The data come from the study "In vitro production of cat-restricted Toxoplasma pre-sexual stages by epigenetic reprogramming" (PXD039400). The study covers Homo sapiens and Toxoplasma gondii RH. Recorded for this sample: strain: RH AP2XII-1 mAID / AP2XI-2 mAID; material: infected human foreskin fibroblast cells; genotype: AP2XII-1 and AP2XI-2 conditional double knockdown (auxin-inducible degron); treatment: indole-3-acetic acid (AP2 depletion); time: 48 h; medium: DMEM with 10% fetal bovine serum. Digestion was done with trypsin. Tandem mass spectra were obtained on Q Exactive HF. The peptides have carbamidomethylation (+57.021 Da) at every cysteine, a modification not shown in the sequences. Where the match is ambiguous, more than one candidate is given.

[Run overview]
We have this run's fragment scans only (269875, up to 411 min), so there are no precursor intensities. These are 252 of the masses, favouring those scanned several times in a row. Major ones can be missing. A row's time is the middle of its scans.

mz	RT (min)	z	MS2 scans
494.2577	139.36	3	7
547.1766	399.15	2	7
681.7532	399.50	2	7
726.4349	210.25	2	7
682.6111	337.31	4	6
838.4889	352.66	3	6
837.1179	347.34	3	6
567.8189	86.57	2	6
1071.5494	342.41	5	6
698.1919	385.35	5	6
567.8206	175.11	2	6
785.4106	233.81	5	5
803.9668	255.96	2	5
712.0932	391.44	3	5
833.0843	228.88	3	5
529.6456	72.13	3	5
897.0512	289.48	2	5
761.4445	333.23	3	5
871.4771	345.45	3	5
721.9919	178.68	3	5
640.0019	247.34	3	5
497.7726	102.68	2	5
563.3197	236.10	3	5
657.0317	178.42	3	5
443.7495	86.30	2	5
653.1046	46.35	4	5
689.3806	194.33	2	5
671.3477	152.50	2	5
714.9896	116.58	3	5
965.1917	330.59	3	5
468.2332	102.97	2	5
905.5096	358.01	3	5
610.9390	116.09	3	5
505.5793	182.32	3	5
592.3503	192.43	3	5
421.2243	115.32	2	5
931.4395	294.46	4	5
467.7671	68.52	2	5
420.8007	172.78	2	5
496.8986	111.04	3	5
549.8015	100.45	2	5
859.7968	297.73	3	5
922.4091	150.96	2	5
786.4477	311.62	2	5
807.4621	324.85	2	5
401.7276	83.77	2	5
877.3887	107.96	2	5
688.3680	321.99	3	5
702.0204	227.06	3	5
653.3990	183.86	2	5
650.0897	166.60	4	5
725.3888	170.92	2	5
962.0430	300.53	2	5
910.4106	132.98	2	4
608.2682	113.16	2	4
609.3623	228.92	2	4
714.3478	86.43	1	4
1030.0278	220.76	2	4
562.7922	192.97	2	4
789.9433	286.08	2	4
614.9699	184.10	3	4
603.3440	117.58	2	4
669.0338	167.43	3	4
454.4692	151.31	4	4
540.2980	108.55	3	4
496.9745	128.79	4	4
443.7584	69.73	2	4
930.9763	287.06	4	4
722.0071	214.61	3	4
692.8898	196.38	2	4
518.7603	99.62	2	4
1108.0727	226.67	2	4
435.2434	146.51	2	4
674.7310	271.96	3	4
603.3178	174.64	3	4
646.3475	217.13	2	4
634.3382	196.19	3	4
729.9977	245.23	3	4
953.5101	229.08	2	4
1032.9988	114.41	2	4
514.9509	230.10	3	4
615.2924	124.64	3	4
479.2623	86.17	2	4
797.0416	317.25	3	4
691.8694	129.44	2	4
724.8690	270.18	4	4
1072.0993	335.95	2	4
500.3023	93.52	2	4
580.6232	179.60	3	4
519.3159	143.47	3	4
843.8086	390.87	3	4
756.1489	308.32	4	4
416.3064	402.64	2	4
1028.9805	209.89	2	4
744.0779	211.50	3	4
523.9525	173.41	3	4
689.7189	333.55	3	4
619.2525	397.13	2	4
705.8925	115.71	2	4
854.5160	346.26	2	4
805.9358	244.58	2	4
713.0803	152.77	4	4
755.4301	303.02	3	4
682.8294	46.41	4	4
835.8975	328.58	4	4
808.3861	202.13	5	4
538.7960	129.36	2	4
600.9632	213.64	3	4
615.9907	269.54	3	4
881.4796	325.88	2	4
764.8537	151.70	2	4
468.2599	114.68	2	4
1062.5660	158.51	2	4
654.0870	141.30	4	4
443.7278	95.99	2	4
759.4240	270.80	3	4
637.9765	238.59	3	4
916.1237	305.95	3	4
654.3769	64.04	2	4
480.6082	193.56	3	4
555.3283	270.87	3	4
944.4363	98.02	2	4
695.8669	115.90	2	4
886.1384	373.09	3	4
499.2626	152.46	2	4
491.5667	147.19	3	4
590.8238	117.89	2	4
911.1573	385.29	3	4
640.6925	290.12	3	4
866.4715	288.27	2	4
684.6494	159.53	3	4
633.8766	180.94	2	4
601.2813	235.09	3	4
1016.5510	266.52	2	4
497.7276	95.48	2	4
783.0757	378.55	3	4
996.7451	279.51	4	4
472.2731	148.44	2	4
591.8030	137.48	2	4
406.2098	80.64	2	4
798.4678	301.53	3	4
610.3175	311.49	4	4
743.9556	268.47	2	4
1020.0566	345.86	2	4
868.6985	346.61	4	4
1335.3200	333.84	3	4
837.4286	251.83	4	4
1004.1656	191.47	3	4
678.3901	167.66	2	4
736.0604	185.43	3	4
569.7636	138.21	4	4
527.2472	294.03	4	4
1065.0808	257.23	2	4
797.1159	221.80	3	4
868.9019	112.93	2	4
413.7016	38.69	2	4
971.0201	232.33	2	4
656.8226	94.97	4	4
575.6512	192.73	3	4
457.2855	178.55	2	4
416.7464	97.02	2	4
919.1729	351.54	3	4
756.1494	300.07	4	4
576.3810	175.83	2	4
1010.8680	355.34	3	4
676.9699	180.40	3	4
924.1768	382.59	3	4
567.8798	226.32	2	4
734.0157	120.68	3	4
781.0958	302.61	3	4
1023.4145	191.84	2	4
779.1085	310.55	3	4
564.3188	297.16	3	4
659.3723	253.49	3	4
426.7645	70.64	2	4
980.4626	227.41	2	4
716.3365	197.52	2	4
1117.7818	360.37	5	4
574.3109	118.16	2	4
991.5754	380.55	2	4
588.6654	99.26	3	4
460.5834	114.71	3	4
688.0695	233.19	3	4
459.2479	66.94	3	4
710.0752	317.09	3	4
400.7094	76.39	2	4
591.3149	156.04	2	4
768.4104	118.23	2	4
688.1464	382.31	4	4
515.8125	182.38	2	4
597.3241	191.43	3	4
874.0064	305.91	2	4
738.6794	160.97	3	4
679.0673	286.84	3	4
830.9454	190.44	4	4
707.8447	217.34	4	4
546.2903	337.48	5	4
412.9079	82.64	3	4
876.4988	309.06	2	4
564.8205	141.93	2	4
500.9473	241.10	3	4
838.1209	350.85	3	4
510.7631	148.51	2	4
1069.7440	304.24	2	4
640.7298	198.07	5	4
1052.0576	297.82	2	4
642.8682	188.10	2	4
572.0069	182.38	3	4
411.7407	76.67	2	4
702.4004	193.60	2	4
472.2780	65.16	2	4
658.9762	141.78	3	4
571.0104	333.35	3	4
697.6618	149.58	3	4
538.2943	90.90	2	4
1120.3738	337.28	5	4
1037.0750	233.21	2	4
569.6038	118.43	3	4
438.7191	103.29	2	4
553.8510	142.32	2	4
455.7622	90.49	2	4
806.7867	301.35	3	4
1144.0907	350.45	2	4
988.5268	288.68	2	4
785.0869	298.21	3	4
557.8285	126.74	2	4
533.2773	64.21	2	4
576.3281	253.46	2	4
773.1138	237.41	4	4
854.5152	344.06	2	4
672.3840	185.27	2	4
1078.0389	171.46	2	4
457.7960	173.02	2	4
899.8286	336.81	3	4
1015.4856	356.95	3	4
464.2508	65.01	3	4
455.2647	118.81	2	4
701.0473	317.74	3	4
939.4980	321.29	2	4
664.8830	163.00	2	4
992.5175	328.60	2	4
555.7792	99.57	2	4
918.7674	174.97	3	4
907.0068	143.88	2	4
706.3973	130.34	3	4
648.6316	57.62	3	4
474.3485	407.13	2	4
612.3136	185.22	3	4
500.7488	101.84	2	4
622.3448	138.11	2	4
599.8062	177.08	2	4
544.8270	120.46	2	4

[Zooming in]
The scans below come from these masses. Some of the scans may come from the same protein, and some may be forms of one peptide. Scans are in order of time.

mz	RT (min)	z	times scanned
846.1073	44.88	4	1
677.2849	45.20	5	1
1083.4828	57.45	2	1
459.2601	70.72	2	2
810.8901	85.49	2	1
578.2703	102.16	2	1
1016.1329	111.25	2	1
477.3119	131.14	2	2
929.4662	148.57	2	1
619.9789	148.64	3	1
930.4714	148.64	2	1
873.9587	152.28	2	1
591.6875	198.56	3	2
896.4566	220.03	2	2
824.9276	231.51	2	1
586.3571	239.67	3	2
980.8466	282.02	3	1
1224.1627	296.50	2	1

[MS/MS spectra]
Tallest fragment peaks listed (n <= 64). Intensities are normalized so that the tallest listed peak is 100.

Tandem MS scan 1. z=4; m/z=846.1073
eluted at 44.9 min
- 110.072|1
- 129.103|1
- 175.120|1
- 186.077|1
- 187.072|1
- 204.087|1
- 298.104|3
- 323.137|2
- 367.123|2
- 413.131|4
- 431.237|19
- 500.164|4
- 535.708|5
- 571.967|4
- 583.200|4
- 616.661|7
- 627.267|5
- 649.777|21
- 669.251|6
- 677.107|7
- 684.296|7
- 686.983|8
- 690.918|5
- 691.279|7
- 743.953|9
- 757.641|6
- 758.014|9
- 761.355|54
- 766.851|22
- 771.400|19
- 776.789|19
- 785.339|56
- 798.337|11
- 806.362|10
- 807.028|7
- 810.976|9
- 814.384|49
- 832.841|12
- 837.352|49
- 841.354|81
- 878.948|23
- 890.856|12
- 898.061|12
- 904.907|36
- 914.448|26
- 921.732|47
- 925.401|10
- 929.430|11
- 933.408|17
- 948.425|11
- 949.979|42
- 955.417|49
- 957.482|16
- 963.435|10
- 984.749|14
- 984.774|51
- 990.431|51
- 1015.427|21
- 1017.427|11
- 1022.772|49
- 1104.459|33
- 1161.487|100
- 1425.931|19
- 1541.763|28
Identified fragments:
175.120  y1
431.237  y5
761.355  y9
933.408  y11
990.431  y12
1104.459  y13
1161.487  y14
649.777  y15 2+
785.339  y18 2+
806.362  y26 3+
898.061  y28 3+
921.732  y29 3+
1022.772  y32 3+
187.072  b2
955.417  b18 2+
684.296  y16-H2O 2+
904.907  y21-H2O 2+
298.104  b3-H2O
413.131  b4-H2O
500.164  b5-H2O
669.251  b12-H2O 2+
110.072  H immonium
Best match: EGEDSTACDRPHAEGSLPSSHGNGGDGGTDGGAAR
Certainty: highly likely, 90%
Other candidates: n/a
Protein: High-temperature-induced dauer-formation protein (TGRH88_041970, A0A7J6K0Z7, Toxoplasma gondii)

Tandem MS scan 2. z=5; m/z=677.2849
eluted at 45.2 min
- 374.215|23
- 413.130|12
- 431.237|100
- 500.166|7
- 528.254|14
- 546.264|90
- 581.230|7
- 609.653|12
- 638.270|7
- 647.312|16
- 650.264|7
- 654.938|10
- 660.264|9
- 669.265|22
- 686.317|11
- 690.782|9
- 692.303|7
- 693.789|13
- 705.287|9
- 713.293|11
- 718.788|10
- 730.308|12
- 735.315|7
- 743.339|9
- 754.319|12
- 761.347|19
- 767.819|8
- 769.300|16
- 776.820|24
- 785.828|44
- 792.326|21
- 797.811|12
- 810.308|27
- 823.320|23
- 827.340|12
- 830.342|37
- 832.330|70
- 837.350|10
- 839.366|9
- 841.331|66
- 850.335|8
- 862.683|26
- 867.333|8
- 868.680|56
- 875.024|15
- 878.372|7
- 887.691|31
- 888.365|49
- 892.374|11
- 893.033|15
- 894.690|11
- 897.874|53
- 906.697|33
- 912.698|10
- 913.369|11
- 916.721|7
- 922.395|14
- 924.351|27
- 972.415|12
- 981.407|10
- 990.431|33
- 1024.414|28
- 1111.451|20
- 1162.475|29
Relative to scan 1, the neutral mass is about 0.99 Da heavier. The peaks in common include that scan's y5 and y12. Moved by the same mass, divided by the ion's charge: scan 1's y14 to 1162.475, y15 2+ to 650.264, y18 2+ to 785.828.
Identified fragments:
374.215  y4
431.237  y5
546.264  y6
647.312  y7
990.431  y12
1162.475  y14
650.264  y15 2+
693.789  y16 2+
785.828  y18 2+
850.335  b16 2+
912.698  b28 3+
528.254  y6-H2O
686.317  y8-H2O
743.339  y9-H2O
972.415  y12-H2O
776.820  y18-H2O 2+
413.130  b4-H2O
500.166  b5-H2O
669.265  b12-H2O 2+
769.300  b14-H2O 2+
797.811  b15-H2O 2+
841.331  b16-H2O 2+
897.874  b17-H2O 2+
581.230  internal-PSSHGN(deam)
Best match: EGEDSTACDRPHAEGSLPSSHGN(deam)GGDGGTDGGAAR
Certainty: highly likely, 85%
Other candidates: n/a
Protein: High-temperature-induced dauer-formation protein (TGRH88_041970, A0A7J6K0Z7, Toxoplasma gondii)

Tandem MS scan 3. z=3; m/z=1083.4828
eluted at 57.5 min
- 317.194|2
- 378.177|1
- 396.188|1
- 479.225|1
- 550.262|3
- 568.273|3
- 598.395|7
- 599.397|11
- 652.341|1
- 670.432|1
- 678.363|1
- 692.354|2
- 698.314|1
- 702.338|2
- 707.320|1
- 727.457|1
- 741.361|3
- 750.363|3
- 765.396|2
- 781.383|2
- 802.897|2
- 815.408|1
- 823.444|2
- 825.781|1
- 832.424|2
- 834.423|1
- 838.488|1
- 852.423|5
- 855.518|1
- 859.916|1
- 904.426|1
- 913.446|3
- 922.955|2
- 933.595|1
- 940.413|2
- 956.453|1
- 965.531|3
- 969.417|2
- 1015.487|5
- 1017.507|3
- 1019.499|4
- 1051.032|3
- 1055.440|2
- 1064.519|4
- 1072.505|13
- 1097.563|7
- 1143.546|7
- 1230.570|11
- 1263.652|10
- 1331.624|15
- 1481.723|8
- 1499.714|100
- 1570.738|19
Identified fragments: no ion series assigned
Best match: none found

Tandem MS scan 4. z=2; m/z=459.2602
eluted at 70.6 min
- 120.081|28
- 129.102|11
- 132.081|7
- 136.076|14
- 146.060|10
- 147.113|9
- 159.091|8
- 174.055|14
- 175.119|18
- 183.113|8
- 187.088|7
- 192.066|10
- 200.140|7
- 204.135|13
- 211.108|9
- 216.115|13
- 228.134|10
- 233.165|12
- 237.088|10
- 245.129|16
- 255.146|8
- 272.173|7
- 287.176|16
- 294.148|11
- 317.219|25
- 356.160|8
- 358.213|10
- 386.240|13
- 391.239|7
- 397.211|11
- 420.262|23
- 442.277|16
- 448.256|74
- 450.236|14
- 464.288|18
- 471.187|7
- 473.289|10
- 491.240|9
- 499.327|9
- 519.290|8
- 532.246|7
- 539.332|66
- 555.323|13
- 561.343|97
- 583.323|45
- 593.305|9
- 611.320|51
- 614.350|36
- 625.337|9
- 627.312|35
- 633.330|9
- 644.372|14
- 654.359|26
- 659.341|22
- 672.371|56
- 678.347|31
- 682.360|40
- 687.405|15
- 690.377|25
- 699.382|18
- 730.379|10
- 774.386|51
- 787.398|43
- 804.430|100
Identified fragments:
147.113  y1
204.135  y2
317.219  y3
464.288  y4
561.343  y5
690.377  y6
804.430  y7
228.134  b2
129.102  y1-H2O
672.371  y6-H2O
787.398  y7-NH3
211.108  b2-NH3
200.140  a2
358.213  internal-PFL
120.081  F immonium
Best match: LNEPFLGK
Certainty: almost certain, 99%
Other candidates: n/a
Protein: High-temperature-induced dauer-formation protein (TGRH88_041970, A0A7J6K0Z7, Toxoplasma gondii)

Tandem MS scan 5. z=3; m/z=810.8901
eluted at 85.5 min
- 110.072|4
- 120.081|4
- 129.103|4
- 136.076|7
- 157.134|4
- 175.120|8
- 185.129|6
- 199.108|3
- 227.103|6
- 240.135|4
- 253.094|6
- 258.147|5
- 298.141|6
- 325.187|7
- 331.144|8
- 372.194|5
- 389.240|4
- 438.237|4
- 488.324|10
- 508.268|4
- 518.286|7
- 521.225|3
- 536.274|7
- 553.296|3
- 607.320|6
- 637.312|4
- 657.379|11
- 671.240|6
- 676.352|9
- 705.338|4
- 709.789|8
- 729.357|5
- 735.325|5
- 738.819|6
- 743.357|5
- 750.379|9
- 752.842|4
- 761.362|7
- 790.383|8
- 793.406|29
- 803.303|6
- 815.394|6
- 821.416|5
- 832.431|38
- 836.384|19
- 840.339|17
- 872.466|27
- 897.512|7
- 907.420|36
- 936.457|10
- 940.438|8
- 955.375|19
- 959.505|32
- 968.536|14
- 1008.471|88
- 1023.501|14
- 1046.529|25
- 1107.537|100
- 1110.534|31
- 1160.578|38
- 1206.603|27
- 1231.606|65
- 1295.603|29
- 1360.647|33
Identified fragments: no ion series assigned
Best match: unknown
Part of the spectrum fits: AIACVVTACSAELEK (2+, m/z 811.40): b2 185.129, y3 389.240, y6 676.352, y7 836.384, y8 907.420, y9 1008.471, y10 1107.537, y11 1206.603

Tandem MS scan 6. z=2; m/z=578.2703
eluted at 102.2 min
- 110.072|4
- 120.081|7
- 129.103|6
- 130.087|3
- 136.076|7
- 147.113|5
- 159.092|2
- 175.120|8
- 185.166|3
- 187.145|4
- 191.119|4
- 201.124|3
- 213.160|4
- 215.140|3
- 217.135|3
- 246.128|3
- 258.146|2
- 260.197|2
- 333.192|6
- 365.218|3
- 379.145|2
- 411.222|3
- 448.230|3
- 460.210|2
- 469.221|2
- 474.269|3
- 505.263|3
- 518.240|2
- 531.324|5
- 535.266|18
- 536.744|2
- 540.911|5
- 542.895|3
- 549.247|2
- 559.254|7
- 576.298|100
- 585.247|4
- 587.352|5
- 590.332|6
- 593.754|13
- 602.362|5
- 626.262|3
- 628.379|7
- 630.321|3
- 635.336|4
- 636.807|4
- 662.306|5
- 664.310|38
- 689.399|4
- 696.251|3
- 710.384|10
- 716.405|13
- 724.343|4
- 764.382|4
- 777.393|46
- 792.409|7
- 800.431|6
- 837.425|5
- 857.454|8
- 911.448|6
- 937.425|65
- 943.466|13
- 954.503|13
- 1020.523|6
Identified fragments:
175.120  y1
448.230  y3
535.266  y4
664.310  y5
777.393  y6
937.425  y7
469.221  y7 2+
379.145  b3
518.240  y4-NH3
460.210  y7-H2O 2+
191.119  a2
120.081  F immonium
Best match: AFCLESCLR
Certainty: almost certain, 99%
Other candidates: n/a
Protein: High-temperature-induced dauer-formation protein (TGRH88_041970, A0A7J6K0Z7, Toxoplasma gondii)

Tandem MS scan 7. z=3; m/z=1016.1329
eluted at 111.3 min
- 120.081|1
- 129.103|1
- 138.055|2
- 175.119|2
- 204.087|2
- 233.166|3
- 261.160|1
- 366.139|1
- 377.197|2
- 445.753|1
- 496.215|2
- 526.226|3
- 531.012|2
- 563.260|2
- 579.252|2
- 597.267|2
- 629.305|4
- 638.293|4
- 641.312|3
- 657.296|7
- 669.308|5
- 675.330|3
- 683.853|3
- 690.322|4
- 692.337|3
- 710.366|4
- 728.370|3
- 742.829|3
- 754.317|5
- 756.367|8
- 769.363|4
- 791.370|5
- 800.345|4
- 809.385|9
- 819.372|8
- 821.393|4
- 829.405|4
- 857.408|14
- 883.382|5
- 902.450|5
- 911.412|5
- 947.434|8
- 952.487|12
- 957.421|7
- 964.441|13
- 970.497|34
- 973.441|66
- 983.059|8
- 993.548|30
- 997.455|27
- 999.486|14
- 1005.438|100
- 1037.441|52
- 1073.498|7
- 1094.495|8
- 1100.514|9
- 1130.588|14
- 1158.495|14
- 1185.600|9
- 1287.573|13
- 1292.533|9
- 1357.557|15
Identified fragments: no ion series assigned
Best match: none found

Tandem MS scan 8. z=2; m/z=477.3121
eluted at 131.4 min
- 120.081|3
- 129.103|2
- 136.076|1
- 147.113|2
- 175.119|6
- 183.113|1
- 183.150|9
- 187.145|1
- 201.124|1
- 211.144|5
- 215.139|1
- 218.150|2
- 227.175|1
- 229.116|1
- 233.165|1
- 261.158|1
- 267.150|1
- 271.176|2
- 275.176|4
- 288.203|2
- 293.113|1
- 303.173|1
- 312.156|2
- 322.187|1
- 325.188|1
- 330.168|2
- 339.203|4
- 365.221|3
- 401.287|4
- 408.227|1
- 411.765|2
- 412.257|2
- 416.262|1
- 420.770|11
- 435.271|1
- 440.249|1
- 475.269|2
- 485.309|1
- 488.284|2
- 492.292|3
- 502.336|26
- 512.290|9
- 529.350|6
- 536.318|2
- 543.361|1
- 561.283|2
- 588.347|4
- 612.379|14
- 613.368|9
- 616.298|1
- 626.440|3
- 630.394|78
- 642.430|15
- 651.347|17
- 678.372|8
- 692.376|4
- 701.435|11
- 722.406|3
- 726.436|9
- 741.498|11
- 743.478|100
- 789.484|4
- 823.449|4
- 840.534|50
Identified fragments:
175.119  y1
288.203  y2
401.287  y3
502.336  y4
630.394  y5
743.478  y6
840.534  y7
420.770  y7 2+
211.144  b2
271.176  y2-NH3
485.309  y4-NH3
612.379  y5-H2O
613.368  y5-NH3
411.765  y7-H2O 2+
412.257  y7-NH3 2+
183.150  a2
187.145  internal-TI-CO
215.139  internal-TI
227.175  internal-IL
339.203  internal-PLQ
440.249  internal-PLQT
Best match: LPLQTILR
Certainty: almost certain, 98%
Other candidates: n/a
Protein: High-temperature-induced dauer-formation protein (TGRH88_041970, A0A7J6K0Z7, Toxoplasma gondii)

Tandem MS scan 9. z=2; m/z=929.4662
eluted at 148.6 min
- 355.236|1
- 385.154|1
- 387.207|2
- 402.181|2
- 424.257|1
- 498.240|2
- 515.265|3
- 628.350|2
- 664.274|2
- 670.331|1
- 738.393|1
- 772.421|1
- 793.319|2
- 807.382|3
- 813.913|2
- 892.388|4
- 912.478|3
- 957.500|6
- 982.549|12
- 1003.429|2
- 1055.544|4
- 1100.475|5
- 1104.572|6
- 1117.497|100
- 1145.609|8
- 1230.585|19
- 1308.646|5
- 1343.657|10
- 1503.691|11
Identified fragments:
664.274  y5
793.319  y6
892.388  y7
1117.497  y9
1230.585  y10
1343.657  y11
1503.691  y12
355.236  b3
515.265  b4
628.350  b5
1003.429  y8-NH3
1100.475  y9-NH3
807.382  y13-H2O 2+
498.240  b4-NH3
387.207  internal-CLL
402.181  internal-IQC
Best match: LIQCLLPQVEEECAR
Certainty: almost certain, 99%
Other candidates: n/a
Protein: High-temperature-induced dauer-formation protein (TGRH88_041970, A0A7J6K0Z7, Toxoplasma gondii)

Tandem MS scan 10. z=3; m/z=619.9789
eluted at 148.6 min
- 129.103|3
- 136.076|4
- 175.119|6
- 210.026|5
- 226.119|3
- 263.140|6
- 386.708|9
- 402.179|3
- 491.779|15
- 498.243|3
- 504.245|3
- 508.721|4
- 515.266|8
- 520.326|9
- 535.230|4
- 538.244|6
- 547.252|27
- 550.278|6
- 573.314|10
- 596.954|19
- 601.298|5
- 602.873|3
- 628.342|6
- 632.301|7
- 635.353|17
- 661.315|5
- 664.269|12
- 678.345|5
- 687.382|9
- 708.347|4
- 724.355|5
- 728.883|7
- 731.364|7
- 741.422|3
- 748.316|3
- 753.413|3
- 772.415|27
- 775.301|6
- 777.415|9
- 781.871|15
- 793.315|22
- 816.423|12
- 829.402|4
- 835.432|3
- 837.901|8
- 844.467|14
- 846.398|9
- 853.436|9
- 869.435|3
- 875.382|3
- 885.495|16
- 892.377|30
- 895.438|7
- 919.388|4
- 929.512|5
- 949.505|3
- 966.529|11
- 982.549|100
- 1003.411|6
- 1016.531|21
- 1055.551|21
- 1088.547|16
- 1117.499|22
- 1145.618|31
Same neutral mass as scan 9, in a different charge state and at about the same time. Recurring here: that scan's b4, b5, y5, y6, y7 and y9.
Identified fragments:
175.119  y1
535.230  y4
664.269  y5
793.315  y6
892.377  y7
1117.499  y9
515.266  b4
628.342  b5
741.422  b6
966.529  b8
775.301  y6-H2O
1003.411  y8-NH3
498.243  b4-NH3
949.505  b8-NH3
402.179  internal-IQC
Best match: LIQCLLPQVEEECAR
Certainty: almost certain, 99%
Other candidates: n/a
Protein: High-temperature-induced dauer-formation protein (TGRH88_041970, A0A7J6K0Z7, Toxoplasma gondii)

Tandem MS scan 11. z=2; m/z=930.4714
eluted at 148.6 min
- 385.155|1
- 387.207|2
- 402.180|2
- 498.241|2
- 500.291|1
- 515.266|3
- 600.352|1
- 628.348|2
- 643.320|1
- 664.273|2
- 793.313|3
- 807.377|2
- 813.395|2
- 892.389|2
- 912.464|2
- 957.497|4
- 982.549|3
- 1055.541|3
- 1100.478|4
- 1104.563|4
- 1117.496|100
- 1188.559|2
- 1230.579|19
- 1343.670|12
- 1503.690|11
Identified fragments:
664.273  y5
793.313  y6
892.389  y7
1117.496  y9
1230.579  y10
1343.670  y11
1503.690  y12
515.266  b4
628.348  b5
1100.478  y9-NH3
807.377  y13-H2O 2+
498.241  b4-NH3
600.352  a5
387.207  internal-CLL
402.180  internal-IQC
Best match: LIQCLLPQVEEECAR picked at isotope +2
Certainty: almost certain, 99%
Other candidates: n/a
Protein: High-temperature-induced dauer-formation protein (TGRH88_041970, A0A7J6K0Z7, Toxoplasma gondii)

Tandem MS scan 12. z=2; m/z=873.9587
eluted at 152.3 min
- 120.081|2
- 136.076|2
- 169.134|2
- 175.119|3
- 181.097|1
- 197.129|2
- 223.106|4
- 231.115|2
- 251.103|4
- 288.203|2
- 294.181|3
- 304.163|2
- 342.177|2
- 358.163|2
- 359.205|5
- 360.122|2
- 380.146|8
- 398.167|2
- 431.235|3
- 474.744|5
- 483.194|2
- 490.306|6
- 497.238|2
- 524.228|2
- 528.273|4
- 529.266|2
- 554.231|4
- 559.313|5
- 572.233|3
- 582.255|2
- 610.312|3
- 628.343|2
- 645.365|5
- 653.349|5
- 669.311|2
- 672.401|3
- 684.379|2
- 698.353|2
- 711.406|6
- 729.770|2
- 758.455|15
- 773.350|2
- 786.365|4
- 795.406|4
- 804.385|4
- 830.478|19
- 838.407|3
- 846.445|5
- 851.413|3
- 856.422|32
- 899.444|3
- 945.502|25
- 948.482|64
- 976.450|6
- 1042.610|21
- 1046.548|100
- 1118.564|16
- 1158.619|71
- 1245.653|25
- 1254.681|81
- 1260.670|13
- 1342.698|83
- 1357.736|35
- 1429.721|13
Identified fragments:
175.119  y1
304.163  y2
948.482  y8
474.744  y8 2+
1158.619  y10
1245.653  y11
1342.698  y12
1429.721  y13
358.163  internal-VEE
120.081  F immonium
136.076  Y immonium
Best match: VAFSPSPLPGYVVEER
Certainty: almost certain, 99%
Other candidates: n/a
Protein: Abhydrolase domain-containing protein (BN1205_005790, B6KGN6, Toxoplasma gondii)
Likely co-fragmented peptide: EFDPTITDASLSLPSR (2+, m/z 874.94): y3 359.205, y6 672.401, y8 830.478, y9 945.502, y10 1046.548, y13 1357.736

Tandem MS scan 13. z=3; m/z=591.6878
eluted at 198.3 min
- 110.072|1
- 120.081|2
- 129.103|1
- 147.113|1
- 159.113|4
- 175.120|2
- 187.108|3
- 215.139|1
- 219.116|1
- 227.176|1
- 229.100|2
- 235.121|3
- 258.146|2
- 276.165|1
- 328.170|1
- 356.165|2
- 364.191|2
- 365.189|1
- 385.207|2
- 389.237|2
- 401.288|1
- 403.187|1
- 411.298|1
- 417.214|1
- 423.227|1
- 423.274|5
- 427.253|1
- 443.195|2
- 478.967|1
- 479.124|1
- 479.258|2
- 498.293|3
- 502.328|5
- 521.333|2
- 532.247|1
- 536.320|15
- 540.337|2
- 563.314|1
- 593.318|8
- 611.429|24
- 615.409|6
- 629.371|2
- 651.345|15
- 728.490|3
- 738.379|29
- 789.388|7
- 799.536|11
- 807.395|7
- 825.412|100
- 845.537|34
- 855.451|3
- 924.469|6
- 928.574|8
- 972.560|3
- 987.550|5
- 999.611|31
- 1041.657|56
Identified fragments:
175.120  y1
401.288  y3
611.429  y5
845.537  y7
423.274  y7 2+
1041.657  y9
521.333  y9 2+
385.207  b4-CH4SO
110.072  H immonium
Best match: TTM(ox)VGLLPVPHPIIIR
Certainty: highly likely, 90%
Other candidates: n/a
Protein: High-temperature-induced dauer-formation protein (TGRH88_041970, A0A7J6K0Z7, Toxoplasma gondii)

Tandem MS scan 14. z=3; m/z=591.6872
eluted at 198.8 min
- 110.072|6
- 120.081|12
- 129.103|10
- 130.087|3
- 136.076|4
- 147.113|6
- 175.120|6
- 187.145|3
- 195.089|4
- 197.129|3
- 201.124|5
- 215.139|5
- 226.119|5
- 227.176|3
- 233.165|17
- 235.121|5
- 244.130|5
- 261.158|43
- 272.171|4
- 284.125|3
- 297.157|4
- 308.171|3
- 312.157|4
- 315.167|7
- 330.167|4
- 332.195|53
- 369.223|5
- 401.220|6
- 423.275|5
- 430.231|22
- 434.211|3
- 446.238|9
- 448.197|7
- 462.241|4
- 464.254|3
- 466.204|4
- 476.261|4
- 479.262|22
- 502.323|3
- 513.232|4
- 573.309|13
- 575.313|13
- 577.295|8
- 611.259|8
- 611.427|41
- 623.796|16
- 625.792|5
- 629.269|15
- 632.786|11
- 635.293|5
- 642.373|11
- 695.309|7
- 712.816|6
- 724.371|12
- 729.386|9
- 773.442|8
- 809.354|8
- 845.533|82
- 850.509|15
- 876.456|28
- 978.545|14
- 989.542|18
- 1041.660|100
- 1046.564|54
Same precursor as scan 13. Recurring here: scan 13's y1, y5, y7, y7 2+ and y9.
Identified fragments:
175.120  y1
611.427  y5
845.533  y7
423.275  y7 2+
1041.660  y9
110.072  H immonium
Best match: TTM(ox)VGLLPVPHPIIIR
Certainty: more likely than not, 70%
Other candidates: n/a
Protein: High-temperature-induced dauer-formation protein (TGRH88_041970, A0A7J6K0Z7, Toxoplasma gondii), if the peptide is right

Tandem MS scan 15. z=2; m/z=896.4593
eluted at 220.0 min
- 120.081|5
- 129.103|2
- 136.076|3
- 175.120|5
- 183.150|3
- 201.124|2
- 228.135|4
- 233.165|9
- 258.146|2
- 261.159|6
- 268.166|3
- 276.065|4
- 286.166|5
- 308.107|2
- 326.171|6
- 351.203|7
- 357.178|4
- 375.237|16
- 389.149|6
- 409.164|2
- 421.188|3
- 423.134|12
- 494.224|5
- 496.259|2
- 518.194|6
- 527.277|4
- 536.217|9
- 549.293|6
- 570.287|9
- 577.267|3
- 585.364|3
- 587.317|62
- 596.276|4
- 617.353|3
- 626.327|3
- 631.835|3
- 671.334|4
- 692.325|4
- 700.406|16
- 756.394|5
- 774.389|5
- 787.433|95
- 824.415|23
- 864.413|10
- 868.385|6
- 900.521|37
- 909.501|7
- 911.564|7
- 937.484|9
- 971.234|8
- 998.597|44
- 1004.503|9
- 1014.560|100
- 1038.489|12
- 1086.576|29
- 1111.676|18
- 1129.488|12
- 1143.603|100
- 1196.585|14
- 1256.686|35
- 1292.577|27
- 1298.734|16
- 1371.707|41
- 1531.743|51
Identified fragments:
175.120  y1
375.237  y3
587.317  y5
700.406  y6
787.433  y7
900.521  y8
1014.560  y9
1143.603  y10
1256.686  y11
1371.707  y12
1531.743  y13
261.159  b2
421.188  b3
536.217  b4
570.287  y5-NH3
233.165  a2
201.124  internal-LS
228.135  internal-NL
276.065  internal-CD
308.107  internal-FC
326.171  internal-LPD
357.178  internal-LEN
389.149  internal-CDL
423.134  internal-FCD
518.194  internal-CDLE
120.081  F immonium
Best match: IFCDLENLSLPDSLR
Certainty: highly likely, 90%
Other candidates: n/a
Protein: High-temperature-induced dauer-formation protein (TGRH88_041970, A0A7J6K0Z7, Toxoplasma gondii)

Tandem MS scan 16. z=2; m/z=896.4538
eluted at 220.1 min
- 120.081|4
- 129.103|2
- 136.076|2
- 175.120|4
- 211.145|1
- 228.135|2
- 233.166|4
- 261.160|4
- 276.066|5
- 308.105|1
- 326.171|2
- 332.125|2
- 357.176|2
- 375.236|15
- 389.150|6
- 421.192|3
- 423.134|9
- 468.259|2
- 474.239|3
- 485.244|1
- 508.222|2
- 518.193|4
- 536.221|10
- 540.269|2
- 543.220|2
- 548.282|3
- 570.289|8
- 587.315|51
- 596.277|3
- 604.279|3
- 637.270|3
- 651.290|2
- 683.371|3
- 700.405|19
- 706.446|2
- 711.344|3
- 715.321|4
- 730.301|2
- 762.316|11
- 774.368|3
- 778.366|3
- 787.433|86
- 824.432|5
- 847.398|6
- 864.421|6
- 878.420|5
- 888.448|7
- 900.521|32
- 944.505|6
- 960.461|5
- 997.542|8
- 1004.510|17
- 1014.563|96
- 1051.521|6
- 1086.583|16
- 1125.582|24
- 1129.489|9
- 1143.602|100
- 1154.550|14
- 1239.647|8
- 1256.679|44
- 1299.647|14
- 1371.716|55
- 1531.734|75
Same precursor as scan 15 and at about the same time. The peaks in common include scan 15's y6, y7, y8, y9, y10, y11, y12 and y13.
Identified fragments:
175.120  y1
375.236  y3
587.315  y5
700.405  y6
787.433  y7
900.521  y8
1014.563  y9
1143.602  y10
1256.679  y11
1371.716  y12
1531.734  y13
261.160  b2
421.192  b3
536.221  b4
570.289  y5-NH3
683.371  y6-NH3
997.542  y9-NH3
1125.582  y10-H2O
1239.647  y11-NH3
233.166  a2
508.222  a4
211.145  internal-LP
228.135  internal-NL
276.066  internal-CD
308.105  internal-FC
326.171  internal-LPD
357.176  internal-LEN
389.150  internal-CDL
423.134  internal-FCD
518.193  internal-CDLE
120.081  F immonium
Best match: IFCDLENLSLPDSLR
Certainty: almost certain, 99%
Other candidates: n/a
Protein: High-temperature-induced dauer-formation protein (TGRH88_041970, A0A7J6K0Z7, Toxoplasma gondii)

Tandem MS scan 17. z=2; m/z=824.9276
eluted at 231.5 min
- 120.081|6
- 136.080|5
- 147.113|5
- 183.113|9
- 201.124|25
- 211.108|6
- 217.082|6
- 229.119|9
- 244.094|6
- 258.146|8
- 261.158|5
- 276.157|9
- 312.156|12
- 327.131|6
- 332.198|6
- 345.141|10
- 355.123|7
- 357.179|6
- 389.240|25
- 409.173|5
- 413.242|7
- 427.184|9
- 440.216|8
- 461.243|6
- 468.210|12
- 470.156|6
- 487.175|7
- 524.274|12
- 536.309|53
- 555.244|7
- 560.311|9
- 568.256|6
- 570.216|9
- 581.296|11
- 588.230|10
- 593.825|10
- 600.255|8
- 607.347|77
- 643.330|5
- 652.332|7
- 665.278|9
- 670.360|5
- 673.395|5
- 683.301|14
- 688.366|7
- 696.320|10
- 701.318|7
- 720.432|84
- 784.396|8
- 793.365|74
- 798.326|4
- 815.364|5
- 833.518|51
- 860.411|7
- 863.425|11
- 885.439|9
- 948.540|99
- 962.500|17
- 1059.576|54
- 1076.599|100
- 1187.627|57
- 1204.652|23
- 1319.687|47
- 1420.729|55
Identified fragments:
147.113  y1
276.157  y2
389.240  y3
536.309  y4
607.347  y5
720.432  y6
833.518  y7
948.540  y8
1076.599  y9
1204.652  y10
1319.687  y11
1420.729  y12
229.119  b2
701.318  b6
258.146  y2-H2O
1059.576  y9-NH3
1187.627  y10-NH3
593.825  y10-H2O 2+
211.108  b2-H2O
312.156  b3-H2O
427.184  b4-H2O
555.244  b5-H2O
683.301  b6-H2O
798.326  b7-H2O
201.124  a2
217.082  internal-TD
244.094  internal-DQ
261.158  internal-FL
327.131  internal-TDQ-H2O
332.198  internal-LAF
345.141  internal-TDQ
357.179  internal-QDI
413.242  internal-DILA
461.243  internal-AFLE
120.081  F immonium
Best match: EVTDQQDILAFLEK
Certainty: almost certain, 99%
Other candidates: n/a
Protein: High-temperature-induced dauer-formation protein (TGRH88_041970, A0A7J6K0Z7, Toxoplasma gondii)

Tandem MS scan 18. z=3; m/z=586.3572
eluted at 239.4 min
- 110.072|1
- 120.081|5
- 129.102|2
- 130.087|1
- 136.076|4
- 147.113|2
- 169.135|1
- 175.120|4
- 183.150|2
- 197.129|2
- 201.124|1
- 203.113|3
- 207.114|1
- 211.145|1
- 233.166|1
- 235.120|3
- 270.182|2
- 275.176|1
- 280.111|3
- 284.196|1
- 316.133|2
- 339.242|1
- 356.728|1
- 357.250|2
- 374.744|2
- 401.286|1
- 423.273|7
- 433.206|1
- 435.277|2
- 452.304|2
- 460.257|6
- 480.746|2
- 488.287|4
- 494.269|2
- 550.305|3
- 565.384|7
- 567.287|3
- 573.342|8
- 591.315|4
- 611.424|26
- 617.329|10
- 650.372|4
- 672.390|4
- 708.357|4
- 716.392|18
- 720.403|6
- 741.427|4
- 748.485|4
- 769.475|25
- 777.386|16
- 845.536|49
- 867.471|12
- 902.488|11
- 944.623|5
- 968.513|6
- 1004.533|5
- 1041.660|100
Relative to scan 13, this peptide measures about 15.99 Da lighter. Shared peaks include that scan's y1, y3, y5, y7, y7 2+ and y9.
Identified fragments:
175.120  y1
401.286  y3
611.424  y5
748.485  y6
374.744  y6 2+
845.536  y7
423.273  y7 2+
1041.660  y9
433.206  b4
716.392  b7
769.475  y14-NH3 2+
316.133  b3-H2O
169.135  internal-PV-CO
183.150  internal-LP-CO
197.129  internal-PV
211.145  internal-LP
235.120  internal-PH
270.182  internal-VGL
284.196  internal-GLL
110.072  H immonium
Best match: TTMVGLLPVPHPIIIR
Certainty: almost certain, 99%
Other candidates: n/a
Protein: High-temperature-induced dauer-formation protein (TGRH88_041970, A0A7J6K0Z7, Toxoplasma gondii)

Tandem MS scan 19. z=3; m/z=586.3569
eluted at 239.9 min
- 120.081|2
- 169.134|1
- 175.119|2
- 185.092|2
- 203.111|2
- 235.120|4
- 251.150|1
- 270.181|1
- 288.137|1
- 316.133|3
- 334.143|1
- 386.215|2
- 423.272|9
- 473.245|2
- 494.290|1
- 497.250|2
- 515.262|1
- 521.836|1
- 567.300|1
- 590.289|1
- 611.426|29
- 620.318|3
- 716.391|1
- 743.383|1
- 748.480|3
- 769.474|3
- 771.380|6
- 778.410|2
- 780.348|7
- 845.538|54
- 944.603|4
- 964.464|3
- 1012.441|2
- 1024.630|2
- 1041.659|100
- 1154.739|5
Same precursor as scan 18. Recurring here: scan 18's b7, y1, y5, y6, y7, y7 2+ and y9.
Identified fragments:
175.119  y1
611.426  y5
748.480  y6
845.538  y7
423.272  y7 2+
944.603  y8
1041.659  y9
1154.739  y10
334.143  b3
716.391  b7
1024.630  y9-NH3
769.474  y14-NH3 2+
185.092  b2-H2O
316.133  b3-H2O
235.120  internal-PH
270.181  internal-VGL
288.137  internal-MVG
Best match: TTMVGLLPVPHPIIIR
Certainty: almost certain, 99%
Other candidates: n/a
Protein: High-temperature-induced dauer-formation protein (TGRH88_041970, A0A7J6K0Z7, Toxoplasma gondii)

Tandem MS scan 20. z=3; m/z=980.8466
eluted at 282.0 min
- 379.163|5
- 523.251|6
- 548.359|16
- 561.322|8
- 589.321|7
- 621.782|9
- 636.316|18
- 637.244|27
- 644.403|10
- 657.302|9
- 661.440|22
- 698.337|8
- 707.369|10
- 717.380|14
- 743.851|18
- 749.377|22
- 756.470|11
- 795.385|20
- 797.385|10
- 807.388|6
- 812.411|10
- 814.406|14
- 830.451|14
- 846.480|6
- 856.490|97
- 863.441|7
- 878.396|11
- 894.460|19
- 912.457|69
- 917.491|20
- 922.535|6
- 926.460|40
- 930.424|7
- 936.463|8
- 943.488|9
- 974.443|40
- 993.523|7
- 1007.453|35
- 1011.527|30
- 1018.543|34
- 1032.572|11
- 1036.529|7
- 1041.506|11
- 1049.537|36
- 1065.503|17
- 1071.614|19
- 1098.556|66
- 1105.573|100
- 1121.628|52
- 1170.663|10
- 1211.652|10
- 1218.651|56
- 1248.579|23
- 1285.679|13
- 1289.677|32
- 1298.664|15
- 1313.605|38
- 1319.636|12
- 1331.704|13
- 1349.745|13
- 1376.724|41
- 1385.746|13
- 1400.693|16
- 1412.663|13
Identified fragments: no ion series assigned
Best match: no confident match
Part of the spectrum fits: LHLALLSSSQALDSQSALSTSLQELAEK (3+, m/z 980.86): b5 548.359, y5 589.321, b6 661.440, y6 717.380, y8 917.491, b9 922.535, y9 1018.543, y10 1105.573, b11 1121.628, y11 1218.651, b13 1349.745, y13 1376.724

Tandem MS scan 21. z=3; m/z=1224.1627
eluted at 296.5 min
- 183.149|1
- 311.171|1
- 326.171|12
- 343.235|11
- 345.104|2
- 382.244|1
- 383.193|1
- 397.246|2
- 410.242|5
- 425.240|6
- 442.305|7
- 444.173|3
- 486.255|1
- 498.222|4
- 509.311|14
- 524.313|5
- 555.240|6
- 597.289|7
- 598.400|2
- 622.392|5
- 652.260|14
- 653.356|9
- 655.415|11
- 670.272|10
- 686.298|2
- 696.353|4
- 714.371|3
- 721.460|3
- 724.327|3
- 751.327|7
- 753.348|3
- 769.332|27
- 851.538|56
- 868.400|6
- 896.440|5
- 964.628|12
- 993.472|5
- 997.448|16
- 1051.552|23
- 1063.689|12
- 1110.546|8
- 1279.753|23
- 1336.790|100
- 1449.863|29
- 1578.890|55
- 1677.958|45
Identified fragments: no ion series assigned
Best match: no reliable match

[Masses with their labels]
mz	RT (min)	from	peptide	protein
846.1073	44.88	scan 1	EGEDSTACDRPHAEGSLPSSHGNGGDGGTDGGAAR	High-temperature-induced dauer-formation protein (A0A7J6K0Z7)
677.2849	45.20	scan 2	EGEDSTACDRPHAEGSLPSSHGN(deam)GGDGGTDGGAAR	High-temperature-induced dauer-formation protein (A0A7J6K0Z7)
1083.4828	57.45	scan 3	unknown	-
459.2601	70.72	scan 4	LNEPFLGK	High-temperature-induced dauer-formation protein (A0A7J6K0Z7)
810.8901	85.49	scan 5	unknown	-
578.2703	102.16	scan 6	AFCLESCLR	High-temperature-induced dauer-formation protein (A0A7J6K0Z7)
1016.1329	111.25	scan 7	unknown	-
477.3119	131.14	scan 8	LPLQTILR	High-temperature-induced dauer-formation protein (A0A7J6K0Z7)
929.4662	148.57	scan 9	LIQCLLPQVEEECAR	High-temperature-induced dauer-formation protein (A0A7J6K0Z7)
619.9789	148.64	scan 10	LIQCLLPQVEEECAR	High-temperature-induced dauer-formation protein (A0A7J6K0Z7)
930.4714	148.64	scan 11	LIQCLLPQVEEECAR picked at isotope +2	High-temperature-induced dauer-formation protein (A0A7J6K0Z7)
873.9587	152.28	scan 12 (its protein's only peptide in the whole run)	VAFSPSPLPGYVVEER	Abhydrolase domain-containing protein (B6KGN6) (rests on one peptide)
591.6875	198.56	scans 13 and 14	TTM(ox)VGLLPVPHPIIIR	High-temperature-induced dauer-formation protein (A0A7J6K0Z7)
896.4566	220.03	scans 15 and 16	IFCDLENLSLPDSLR	High-temperature-induced dauer-formation protein (A0A7J6K0Z7)
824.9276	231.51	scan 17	EVTDQQDILAFLEK	High-temperature-induced dauer-formation protein (A0A7J6K0Z7)
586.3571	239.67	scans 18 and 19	TTMVGLLPVPHPIIIR	High-temperature-induced dauer-formation protein (A0A7J6K0Z7)
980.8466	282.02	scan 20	unknown	-
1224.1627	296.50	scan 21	unknown	-

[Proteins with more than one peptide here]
- Scans 1, 2, 4, 6, 8, 9, 10, 11, 13, 15, 16, 17, 18 and 19: 8 peptides of High-temperature-induced dauer-formation protein (TGRH88_041970, A0A7J6K0Z7, Toxoplasma gondii). These scans cover residues 595-602, 656-664, 719-733, 742-776, 828-850 and 852-881 of its 923 residues. Scan 14 may belong here too.